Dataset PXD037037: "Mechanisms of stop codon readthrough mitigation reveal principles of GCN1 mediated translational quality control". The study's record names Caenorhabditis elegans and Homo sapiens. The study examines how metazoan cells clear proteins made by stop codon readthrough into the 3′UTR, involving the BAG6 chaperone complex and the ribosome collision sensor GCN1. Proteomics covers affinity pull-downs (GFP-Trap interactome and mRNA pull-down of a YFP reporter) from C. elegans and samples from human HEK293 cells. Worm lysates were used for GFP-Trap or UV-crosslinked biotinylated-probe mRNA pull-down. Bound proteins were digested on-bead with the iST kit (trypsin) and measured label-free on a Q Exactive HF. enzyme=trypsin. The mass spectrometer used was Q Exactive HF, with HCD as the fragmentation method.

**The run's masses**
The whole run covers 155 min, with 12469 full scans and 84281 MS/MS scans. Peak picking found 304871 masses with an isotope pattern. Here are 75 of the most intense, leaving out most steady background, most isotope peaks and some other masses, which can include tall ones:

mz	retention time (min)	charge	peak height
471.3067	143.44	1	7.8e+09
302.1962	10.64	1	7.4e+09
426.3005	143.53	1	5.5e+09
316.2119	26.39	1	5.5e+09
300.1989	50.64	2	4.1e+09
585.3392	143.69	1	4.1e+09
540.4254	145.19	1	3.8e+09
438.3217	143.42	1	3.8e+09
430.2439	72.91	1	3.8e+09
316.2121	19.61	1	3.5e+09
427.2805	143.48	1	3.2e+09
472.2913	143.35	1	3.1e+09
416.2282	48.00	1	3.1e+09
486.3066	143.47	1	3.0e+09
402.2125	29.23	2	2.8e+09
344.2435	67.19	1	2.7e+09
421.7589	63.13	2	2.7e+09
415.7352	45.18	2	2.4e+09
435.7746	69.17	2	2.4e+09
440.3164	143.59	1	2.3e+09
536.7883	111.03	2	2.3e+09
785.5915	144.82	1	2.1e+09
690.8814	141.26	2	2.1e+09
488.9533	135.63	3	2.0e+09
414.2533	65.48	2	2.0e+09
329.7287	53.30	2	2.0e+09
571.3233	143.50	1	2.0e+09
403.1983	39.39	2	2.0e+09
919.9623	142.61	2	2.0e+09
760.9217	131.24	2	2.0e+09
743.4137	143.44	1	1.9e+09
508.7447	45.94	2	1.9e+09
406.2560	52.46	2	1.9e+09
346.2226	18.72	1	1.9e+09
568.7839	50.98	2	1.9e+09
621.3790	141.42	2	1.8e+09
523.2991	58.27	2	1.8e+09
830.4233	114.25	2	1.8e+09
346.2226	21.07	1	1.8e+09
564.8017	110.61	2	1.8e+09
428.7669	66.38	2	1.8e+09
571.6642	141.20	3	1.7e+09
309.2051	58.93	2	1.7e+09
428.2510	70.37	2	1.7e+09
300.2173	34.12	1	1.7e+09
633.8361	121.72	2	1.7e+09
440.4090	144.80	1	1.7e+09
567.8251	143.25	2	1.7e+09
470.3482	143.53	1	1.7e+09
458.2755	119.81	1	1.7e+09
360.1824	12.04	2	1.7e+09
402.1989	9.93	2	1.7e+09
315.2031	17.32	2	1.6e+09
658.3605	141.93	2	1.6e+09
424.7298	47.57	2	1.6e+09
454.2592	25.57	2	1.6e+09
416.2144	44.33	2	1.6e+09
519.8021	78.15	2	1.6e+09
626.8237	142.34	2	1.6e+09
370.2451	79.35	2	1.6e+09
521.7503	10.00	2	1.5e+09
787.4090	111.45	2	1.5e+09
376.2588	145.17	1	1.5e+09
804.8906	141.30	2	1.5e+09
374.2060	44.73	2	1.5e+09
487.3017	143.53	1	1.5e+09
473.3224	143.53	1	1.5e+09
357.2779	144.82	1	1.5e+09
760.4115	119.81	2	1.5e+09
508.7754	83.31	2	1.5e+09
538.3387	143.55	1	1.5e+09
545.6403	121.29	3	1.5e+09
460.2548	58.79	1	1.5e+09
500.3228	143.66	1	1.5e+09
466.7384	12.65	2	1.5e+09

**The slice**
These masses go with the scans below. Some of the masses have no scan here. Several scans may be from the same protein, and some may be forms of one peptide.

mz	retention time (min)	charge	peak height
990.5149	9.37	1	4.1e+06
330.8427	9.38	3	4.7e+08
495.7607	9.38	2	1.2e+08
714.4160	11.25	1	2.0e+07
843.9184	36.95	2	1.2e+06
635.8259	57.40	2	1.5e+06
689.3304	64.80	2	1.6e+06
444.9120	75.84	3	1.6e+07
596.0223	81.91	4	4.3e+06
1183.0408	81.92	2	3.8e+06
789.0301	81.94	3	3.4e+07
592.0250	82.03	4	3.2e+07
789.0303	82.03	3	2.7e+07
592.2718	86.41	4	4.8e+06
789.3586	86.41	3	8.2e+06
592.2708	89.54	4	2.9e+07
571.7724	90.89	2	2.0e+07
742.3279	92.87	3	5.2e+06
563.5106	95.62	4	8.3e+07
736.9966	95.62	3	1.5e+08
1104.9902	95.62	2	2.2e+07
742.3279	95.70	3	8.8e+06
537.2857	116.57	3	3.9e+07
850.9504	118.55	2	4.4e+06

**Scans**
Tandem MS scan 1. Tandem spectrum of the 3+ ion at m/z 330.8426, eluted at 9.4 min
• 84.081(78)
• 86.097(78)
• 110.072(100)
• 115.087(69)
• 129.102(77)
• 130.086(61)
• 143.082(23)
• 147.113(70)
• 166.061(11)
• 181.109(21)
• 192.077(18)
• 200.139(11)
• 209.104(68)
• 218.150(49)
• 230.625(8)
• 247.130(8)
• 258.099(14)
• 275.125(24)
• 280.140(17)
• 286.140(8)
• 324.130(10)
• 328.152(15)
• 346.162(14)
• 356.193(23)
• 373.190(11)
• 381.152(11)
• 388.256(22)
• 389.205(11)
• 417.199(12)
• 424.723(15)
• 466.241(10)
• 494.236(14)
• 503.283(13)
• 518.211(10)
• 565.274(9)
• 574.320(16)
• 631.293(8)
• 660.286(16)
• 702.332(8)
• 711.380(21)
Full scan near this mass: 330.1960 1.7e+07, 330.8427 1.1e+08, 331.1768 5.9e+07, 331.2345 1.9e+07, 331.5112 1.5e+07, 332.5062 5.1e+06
Annotation:
  147.113 y1 +K
  218.150 y2 +A
  388.256 y4 +GL
  503.283 y5 +D
  574.320 y6 +A
  711.380 y7 +H
  356.193 y7++
  424.723 y8++ +H
  143.082 b2 +AA
  280.140 b3 +H
  417.199 b4 +H
  209.104 b4++
  660.286 b7 +ADG
  129.102 y1-H2O
  130.086 y1-NH3
  200.139 y2-H2O
  115.087 a2
  389.205 a4
  247.130 int. HH-CO
  275.125 int. HH
  286.140 int. DGL
  324.130 int. HAD
  346.162 int. AHH
  381.152 int. HADG
  84.081 imm. K-NH3
  86.097 imm. L/I
  110.072 imm. H
Possible identities:
1. AAHHADGLAK - 0.99

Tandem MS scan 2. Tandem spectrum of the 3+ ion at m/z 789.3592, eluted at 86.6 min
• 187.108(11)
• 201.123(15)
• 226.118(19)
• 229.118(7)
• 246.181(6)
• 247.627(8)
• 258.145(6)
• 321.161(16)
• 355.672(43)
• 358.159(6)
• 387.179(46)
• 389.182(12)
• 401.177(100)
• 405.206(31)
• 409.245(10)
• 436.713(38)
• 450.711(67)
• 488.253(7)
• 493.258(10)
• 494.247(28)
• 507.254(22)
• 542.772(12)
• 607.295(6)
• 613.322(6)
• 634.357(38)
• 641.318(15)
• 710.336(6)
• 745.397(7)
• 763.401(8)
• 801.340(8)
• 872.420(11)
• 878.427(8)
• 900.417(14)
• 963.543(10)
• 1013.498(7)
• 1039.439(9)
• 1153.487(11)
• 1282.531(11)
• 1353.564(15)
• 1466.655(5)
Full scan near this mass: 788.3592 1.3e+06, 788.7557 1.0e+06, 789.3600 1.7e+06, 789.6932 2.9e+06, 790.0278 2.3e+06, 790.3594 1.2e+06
Annotation:
  246.181 y2 +VK
  409.245 y3 +Y
  634.357 y5 +PQ
  763.401 y6 +E
  878.427 y7 +D
  1153.487 y9 +N(deam)C(cam)
  1282.531 y10 +E
  1353.564 y11 +A
  1466.655 y12 +L
  494.247 b4
  247.627 b4++
  641.318 b5 +F
  321.161 b5++
  801.340 b6 +C(cam)
  401.177 b6++
  900.417 b7 +V
  450.711 b7++
  1013.498 b8 +L
  507.254 b8++
  542.772 b9++ +A
  607.295 b10++ +E
  613.322 a5
  872.420 a7
  226.118 int. PQ
  389.182 int. PQY
  488.253 int. PQYV
Possible identities:
1. REAHFC(cam)VLAEN(deam)C(cam)DEPQYVK - 0.95

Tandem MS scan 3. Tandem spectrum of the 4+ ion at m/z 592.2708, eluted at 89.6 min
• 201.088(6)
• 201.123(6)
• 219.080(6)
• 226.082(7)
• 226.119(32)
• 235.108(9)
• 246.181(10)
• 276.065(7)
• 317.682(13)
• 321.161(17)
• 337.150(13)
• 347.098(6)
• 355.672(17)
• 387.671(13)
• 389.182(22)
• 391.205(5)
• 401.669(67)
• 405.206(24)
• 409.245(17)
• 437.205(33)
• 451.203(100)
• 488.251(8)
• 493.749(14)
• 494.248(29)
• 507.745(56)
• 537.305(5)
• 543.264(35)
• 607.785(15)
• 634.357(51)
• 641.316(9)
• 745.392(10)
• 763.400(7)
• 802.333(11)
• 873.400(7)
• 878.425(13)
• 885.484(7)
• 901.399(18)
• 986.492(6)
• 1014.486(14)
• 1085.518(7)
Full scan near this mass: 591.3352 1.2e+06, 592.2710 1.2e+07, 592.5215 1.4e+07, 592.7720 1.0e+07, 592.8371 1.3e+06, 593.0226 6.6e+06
Annotation: no ion series assigned
Possible identities: no confident match

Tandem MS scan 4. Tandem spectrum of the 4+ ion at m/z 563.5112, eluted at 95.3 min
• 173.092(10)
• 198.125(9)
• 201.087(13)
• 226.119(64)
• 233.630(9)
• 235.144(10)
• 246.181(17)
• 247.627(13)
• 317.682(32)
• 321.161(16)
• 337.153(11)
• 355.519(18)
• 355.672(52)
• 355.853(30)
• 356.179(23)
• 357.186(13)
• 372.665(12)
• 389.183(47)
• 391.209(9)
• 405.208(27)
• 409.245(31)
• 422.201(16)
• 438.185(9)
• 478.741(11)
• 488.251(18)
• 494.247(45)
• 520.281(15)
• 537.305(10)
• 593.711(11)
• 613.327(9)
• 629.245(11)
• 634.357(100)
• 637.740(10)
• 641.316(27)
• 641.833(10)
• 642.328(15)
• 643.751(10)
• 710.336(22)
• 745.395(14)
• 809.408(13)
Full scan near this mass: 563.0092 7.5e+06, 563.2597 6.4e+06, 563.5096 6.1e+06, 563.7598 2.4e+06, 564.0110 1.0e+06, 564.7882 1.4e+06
Relative to scan 2, this peptide measures about 115.04 Da lighter. Shared peaks include that scan's b4, b4++, b5, b5++, y2, y3 and y5.
Annotation:
  246.181 y2 +VK
  409.245 y3 +Y
  537.305 y4 +Q
  634.357 y5 +P
  317.682 y5++
  357.186 b3 +REA
  494.247 b4 +H
  247.627 b4++
  641.316 b5 +F
  321.161 b5++
  372.665 b6++ +C
  422.201 b7++ +V
  478.741 b8++ +L
  520.281 y4-NH3
  745.395 y6-H2O
  173.092 int. EA-CO
  198.125 int. PQ-CO
  201.087 int. EA
  226.119 int. PQ
  389.183 int. PQY
  488.251 int. PQYV
Possible identities:
1. REAHFCVLAENCDEPQYVK - 0.99

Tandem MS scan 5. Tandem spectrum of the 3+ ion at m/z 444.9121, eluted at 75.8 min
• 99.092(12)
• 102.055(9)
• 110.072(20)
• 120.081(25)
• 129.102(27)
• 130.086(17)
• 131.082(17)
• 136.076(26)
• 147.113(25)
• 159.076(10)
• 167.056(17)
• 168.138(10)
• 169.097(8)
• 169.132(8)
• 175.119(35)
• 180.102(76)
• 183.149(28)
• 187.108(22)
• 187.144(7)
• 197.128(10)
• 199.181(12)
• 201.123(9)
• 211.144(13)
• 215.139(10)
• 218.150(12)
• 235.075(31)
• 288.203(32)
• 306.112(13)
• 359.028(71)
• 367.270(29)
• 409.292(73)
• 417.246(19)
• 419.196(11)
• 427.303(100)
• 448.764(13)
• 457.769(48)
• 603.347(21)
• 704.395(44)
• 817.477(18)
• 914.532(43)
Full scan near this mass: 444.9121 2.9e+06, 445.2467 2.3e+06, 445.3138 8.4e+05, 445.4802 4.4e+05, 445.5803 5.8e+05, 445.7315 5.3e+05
Annotation:
  175.119 y1 +R
  288.203 y2 +L
  603.347 y5 +VES
  704.395 y6 +T
  817.477 y7 +I
  201.123 b2 +SL
  102.055 imm. E
Possible identities:
1. SLWEITVESLR - 0.98

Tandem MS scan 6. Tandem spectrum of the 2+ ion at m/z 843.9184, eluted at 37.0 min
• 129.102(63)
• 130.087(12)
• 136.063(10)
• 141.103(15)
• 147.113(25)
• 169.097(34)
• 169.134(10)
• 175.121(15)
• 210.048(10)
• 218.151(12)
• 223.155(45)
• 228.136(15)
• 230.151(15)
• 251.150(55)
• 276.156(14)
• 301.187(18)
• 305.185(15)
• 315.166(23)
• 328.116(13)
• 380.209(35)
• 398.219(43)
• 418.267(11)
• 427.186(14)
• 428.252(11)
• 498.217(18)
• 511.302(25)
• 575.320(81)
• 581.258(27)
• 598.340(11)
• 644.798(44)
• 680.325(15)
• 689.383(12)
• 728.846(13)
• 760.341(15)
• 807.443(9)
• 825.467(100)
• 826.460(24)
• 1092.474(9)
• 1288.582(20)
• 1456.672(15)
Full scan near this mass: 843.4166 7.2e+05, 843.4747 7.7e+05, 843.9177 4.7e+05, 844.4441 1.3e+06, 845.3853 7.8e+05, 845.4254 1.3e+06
Annotation:
  147.113 y1 +K
  276.156 y2 +E
  1092.474 y9
  1288.582 y11 +PV
  644.798 y11++
  680.325 y12++ +A
  1456.672 y13 +P
  728.846 y13++
  230.151 b2 +TK
  129.102 y1-H2O
  130.087 y1-NH3
Possible identities:
1. TKPAPVENESEIDEK as its M+1 isotope - 0.90

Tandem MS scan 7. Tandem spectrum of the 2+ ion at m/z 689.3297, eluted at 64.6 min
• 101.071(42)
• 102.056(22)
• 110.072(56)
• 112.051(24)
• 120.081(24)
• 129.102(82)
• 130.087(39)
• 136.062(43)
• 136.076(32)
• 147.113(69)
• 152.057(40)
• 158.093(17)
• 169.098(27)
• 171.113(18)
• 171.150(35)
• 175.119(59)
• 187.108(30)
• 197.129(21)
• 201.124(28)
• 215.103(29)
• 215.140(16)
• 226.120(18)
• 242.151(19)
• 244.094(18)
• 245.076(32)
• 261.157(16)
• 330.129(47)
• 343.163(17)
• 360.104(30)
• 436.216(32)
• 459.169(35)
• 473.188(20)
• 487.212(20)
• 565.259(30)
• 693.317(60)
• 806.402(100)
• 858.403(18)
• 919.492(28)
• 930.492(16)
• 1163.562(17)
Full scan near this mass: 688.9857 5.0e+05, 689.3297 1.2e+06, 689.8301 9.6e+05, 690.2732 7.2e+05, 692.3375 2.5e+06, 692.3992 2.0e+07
Annotation:
  175.119 y1 +R
  436.216 y4 +SSS
  565.259 y5 +E
  693.317 y6 +Q
  806.402 y7 +L
  919.492 y8 +I
  1163.562 y10 +DE
  215.103 b2 +VD
  330.129 b3 +D
  459.169 b4 +E
  158.093 y1-NH3
  187.108 a2
  360.104 int. DDE
  473.188 int. DDEI
  101.071 imm. Q
  102.056 imm. E
Possible identities:
1. VDDEILQESSSR - 0.99

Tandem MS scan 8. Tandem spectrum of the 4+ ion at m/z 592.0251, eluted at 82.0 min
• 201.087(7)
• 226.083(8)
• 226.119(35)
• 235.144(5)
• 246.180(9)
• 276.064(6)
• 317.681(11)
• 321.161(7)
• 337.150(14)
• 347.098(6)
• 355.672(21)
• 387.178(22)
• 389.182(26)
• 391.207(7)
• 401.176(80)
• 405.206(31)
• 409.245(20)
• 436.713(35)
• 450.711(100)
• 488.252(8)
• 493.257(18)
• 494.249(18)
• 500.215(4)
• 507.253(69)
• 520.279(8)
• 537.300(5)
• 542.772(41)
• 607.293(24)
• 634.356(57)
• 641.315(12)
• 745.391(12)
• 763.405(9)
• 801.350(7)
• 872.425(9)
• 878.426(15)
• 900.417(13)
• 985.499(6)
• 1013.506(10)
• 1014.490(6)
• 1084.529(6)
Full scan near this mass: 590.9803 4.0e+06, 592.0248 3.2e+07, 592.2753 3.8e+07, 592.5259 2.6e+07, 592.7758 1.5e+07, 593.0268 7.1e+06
Compared with scan 4, the neutral mass is about 114.06 Da heavier. Recurring here: scan 4's b4, b5, b5++, y2, y3, y4, y5 and y5++.
Annotation:
  246.180 y2 +VK
  409.245 y3 +Y
  537.300 y4 +Q
  634.356 y5 +P
  317.681 y5++
  763.405 y6 +E
  878.426 y7 +D
  494.249 b4
  641.315 b5 +F
  321.161 b5++
  801.350 b6 +C(cam)
  401.176 b6++
  900.417 b7 +V
  450.711 b7++
  1013.506 b8 +L
  507.253 b8++
  1084.529 b9 +A
  542.772 b9++
  607.293 b10++ +E
  520.279 y4-NH3
  745.391 y6-H2O
  872.425 a7
  985.499 a8
  201.087 int. EA
  226.119 int. PQ
  276.064 int. C(cam)D
  389.182 int. PQY
  488.252 int. PQYV
Possible identities:
1. REAHFC(cam)VLAENC(cam)DEPQYVK - 0.99

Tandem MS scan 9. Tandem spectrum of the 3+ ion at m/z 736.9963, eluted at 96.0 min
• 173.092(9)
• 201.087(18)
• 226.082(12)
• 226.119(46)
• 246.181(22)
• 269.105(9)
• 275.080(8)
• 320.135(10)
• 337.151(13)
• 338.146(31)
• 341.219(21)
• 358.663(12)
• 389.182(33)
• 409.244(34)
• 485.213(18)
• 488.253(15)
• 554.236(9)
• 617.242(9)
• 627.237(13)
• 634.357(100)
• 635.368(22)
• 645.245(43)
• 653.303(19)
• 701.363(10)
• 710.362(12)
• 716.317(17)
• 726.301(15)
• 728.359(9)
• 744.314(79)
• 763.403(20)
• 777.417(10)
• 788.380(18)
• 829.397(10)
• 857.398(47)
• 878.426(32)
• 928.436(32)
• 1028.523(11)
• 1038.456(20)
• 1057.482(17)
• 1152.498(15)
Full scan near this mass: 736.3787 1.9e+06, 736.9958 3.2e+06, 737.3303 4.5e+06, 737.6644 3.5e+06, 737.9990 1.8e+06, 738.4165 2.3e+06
Compared with scan 4, this peptide measures about 42.05 Da lighter. The peaks in common include scan 4's y2, y3 and y5.
Annotation:
  246.181 y2 +VK
  409.244 y3 +Y
  634.357 y5 +PQ
  763.403 y6 +E
  878.426 y7 +D
  1038.456 y8 +C(cam)
  1152.498 y9 +N
  201.087 b2 +EA
  338.146 b3 +H
  485.213 b4 +F
  645.245 b5 +C(cam)
  744.314 b6 +V
  857.398 b7 +L
  928.436 b8 +A
  1057.482 b9 +E
  320.135 b3-H2O
  627.237 b5-H2O
  726.301 b6-H2O
  173.092 a2
  716.317 a6
  226.119 int. PQ
  275.080 int. NC(cam)
  389.182 int. PQY
  488.253 int. PQYV
Possible identities:
1. EAHFC(cam)VLAENC(cam)DEPQYVK - 0.99

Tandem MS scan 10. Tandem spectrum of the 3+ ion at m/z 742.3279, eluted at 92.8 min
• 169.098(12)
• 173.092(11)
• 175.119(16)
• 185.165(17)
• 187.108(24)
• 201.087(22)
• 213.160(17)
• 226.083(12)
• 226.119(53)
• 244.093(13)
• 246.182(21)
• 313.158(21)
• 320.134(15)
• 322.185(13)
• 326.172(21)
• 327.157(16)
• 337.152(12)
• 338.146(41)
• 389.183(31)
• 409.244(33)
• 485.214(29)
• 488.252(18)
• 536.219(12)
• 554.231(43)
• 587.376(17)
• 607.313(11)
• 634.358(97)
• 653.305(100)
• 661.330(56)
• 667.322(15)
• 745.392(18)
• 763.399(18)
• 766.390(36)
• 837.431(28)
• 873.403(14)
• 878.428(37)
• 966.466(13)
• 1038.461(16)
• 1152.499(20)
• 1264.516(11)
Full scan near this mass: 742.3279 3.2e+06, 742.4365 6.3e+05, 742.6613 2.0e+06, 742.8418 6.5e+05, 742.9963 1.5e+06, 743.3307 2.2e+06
Annotation: no ion series assigned
Possible identities: no confident match

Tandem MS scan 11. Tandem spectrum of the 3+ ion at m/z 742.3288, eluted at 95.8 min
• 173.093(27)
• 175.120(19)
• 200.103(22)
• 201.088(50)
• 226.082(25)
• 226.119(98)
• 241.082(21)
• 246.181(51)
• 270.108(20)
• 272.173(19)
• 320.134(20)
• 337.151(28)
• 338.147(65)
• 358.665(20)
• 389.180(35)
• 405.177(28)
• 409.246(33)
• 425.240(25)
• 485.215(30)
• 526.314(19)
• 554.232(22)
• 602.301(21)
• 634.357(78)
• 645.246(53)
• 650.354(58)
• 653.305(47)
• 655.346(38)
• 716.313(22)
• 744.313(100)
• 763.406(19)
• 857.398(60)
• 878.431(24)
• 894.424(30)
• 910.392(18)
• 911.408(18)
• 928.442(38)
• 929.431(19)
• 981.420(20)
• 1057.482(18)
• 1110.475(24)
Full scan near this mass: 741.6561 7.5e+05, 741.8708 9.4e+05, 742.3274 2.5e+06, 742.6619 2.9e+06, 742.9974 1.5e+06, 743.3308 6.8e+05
Annotation:
  246.181 y2 +VK
  409.246 y3 +Y
  650.354 y5 +P(ox)Q
  894.424 y7 +DE
  201.088 b2 +EA
  338.147 b3 +H
  485.215 b4 +F
  645.246 b5 +C(cam)
  744.313 b6 +V
  857.398 b7 +L
  928.442 b8 +A
  1057.482 b9 +E
  320.134 b3-H2O
  173.093 a2
  405.177 int. P(ox)QY
Possible identities:
1. EAHFC(cam)VLAENC(cam)DEP(ox)QYVK - 0.50
2. something unlisted - 0.50

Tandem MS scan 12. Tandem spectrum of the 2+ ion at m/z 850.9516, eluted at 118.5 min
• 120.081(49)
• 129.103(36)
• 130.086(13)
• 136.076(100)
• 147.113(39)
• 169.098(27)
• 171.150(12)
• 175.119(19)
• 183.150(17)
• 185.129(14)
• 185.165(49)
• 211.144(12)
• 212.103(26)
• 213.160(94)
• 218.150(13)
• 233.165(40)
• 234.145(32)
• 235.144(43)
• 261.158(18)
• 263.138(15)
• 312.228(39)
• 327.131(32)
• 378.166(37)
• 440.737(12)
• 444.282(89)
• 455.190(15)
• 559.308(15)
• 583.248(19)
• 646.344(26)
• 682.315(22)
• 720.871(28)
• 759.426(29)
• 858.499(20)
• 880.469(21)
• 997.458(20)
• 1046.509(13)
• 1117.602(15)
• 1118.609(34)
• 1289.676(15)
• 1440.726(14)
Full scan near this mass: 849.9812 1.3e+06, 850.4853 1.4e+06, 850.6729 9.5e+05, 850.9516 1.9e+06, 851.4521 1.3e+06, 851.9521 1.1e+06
Annotation:
  147.113 y1 +K
  234.145 y2 +S
  444.282 y4 +PL
  559.308 y5 +D
  646.344 y6 +S
  759.426 y7 +I
  858.499 y8 +V
  1440.726 y13
  720.871 y13++
  261.158 b2 +FL
  129.103 y1-H2O
  130.086 y1-NH3
  233.165 a2
  327.131 int. PND
  455.190 int. PNDQ
  583.248 int. PNDQQ
  682.315 int. PNDQQV
  120.081 imm. F
Possible identities:
1. FLPNDQQVISDPLSK - 0.99

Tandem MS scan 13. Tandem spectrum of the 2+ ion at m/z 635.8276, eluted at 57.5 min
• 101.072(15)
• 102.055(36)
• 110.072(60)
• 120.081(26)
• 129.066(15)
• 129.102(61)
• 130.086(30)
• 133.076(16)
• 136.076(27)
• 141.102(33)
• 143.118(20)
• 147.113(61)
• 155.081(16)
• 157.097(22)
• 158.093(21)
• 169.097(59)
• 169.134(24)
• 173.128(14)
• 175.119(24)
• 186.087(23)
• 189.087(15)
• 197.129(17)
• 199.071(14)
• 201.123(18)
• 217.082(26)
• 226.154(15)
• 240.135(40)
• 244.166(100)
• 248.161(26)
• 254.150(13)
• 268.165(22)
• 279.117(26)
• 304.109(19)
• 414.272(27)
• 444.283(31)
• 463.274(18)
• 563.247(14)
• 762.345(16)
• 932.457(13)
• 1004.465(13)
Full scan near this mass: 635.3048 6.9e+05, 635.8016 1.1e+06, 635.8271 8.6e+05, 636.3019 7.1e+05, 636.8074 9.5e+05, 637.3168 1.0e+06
Annotation:
  147.113 y1 +K
  563.247 y5
  762.345 y7 +AQ
  932.457 y9 +AV
  268.165 b3 +VAP
  129.102 y1-H2O
  130.086 y1-NH3
  143.118 a2
  101.072 imm. Q
Possible identities:
1. VAPAAVAQGPM(ox)DK - 0.55
2. VAPAAVAQGP(ox)MDK - 0.20
3. something unlisted - 0.25
Same sequence; the site is what is uncertain.

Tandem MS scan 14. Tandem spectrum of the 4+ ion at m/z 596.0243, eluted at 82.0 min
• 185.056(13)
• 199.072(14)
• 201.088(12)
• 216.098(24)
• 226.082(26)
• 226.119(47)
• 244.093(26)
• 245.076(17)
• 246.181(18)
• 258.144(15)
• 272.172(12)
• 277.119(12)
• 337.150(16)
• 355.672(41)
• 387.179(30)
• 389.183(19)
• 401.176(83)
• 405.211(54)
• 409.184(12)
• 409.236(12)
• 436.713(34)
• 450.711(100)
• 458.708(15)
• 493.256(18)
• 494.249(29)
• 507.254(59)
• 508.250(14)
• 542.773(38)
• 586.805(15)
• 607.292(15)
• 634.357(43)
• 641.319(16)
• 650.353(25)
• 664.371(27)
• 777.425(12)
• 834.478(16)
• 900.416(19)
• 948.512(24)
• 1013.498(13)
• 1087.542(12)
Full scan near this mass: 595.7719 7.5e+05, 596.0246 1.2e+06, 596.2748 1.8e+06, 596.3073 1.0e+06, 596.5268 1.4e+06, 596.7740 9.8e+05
Compared with scan 8, this peptide measures about 16.00 Da heavier. Shared peaks include scan 8's b6++, b7, b7++, b8, b8++, b9++, b10++ and y2. Moved by the same mass: that scan's y5 to 650.353.
Annotation:
  246.181 y2 +VK
  650.353 y5 +P(ox)QY
  494.249 b4
  641.319 b5 +F
  401.176 b6++ +C(cam)
  900.416 b7 +V
  450.711 b7++
  1013.498 b8 +L
  507.254 b8++
  542.773 b9++ +A
  607.292 b10++ +E
Possible identities:
1. REAHFC(cam)VLAENC(cam)DEP(ox)QYVK - 0.60
2. something unlisted - 0.40

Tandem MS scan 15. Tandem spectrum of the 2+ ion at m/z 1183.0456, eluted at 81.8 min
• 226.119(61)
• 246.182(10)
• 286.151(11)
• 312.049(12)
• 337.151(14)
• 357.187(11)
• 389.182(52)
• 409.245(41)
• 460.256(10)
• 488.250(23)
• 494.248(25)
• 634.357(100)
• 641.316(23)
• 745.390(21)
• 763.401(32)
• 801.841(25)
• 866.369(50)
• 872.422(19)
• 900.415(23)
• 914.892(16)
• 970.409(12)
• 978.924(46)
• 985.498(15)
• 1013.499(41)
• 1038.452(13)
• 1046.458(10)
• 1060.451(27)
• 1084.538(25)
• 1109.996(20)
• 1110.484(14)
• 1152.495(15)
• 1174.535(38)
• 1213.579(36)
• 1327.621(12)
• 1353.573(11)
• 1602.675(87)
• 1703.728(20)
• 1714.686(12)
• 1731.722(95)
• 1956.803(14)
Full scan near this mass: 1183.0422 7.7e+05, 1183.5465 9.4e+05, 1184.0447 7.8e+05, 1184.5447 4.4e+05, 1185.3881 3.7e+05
Same neutral mass as scan 8, in a different charge state and at about the same time. Recurring here: that scan's b5, b7, b8, b9, y2, y3, y5 and y6.
Annotation:
  246.182 y2 +VK
  409.245 y3 +Y
  634.357 y5 +PQ
  763.401 y6 +E
  1038.452 y8 +C(cam)D
  1152.495 y9 +N
  286.151 b2 +RE
  357.187 b3 +A
  494.248 b4 +H
  641.316 b5 +F
  900.415 b7 +C(cam)V
  1013.499 b8 +L
  1084.538 b9 +A
  1213.579 b10 +E
  1327.621 b11 +N
  1602.675 b13 +C(cam)D
  801.841 b13++
  1731.722 b14 +E
  866.369 b14++
  914.892 b15++ +P
  978.924 b16++ +Q
  1060.451 b17++ +Y
  1109.996 b18++ +V
  745.390 y6-H2O
  1714.686 b14-NH3
  970.409 b16-NH3++
  872.422 a7
  985.498 a8
  1703.728 a14
  1174.535 parent-NH3++
  226.119 int. PQ
  389.182 int. PQY
  488.250 int. PQYV
Possible identities:
1. REAHFC(cam)VLAENC(cam)DEPQYVK - 0.99

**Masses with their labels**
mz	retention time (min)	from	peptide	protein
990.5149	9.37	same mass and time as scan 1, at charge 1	AAHHADGLAK	rps-12
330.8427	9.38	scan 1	AAHHADGLAK	rps-12
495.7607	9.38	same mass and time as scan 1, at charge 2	AAHHADGLAK	rps-12
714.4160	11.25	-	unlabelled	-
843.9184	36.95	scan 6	TKPAPVENESEIDEK as its M+1 isotope	prp-18
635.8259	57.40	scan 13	VAPAAVAQGPM(ox)DK (uncertain)	rps-12, if the peptide is right
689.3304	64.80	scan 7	VDDEILQESSSR	prp-18
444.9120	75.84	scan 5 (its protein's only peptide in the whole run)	SLWEITVESLR	HELQ (rests on one peptide)
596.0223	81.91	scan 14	REAHFC(cam)VLAENC(cam)DEP(ox)QYVK (uncertain)	rps-12, if the peptide is right
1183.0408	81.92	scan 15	REAHFC(cam)VLAENC(cam)DEPQYVK	rps-12
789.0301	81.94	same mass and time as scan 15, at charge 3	REAHFC(cam)VLAENC(cam)DEPQYVK	rps-12
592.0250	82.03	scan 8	REAHFC(cam)VLAENC(cam)DEPQYVK	rps-12
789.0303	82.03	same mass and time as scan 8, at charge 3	REAHFC(cam)VLAENC(cam)DEPQYVK	rps-12
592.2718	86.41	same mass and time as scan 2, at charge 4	REAHFC(cam)VLAEN(deam)C(cam)DEPQYVK	rps-12
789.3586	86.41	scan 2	REAHFC(cam)VLAEN(deam)C(cam)DEPQYVK	rps-12
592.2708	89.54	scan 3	unlabelled	-
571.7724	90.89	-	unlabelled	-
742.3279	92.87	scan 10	unlabelled	-
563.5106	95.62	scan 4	REAHFCVLAENCDEPQYVK	rps-12
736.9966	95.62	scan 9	EAHFC(cam)VLAENC(cam)DEPQYVK	rps-12
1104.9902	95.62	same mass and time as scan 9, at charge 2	EAHFC(cam)VLAENC(cam)DEPQYVK	rps-12
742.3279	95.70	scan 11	EAHFC(cam)VLAENC(cam)DEP(ox)QYVK (only a guess)	rps-12, if the peptide is right
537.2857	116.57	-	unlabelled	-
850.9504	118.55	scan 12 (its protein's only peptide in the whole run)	FLPNDQQVISDPLSK	Integrator complex subunit 1 R4 domain-containing protein (Q95QH1) (rests on one peptide)

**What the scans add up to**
- Scans 1, 2, 4, 8, 9 and 15: 3 peptides of Small ribosomal subunit protein eS12 (rps-12, P49196). These scans cover residues 32-41 and 53-71 of its 140 residues. Scans 11, 13 and 14 may belong here too.
- Scans 6 and 7: 2 peptides of Pre-mRNA-splicing factor 18 (prp-18, O45431). These scans cover residues 58-84 of its 352 residues.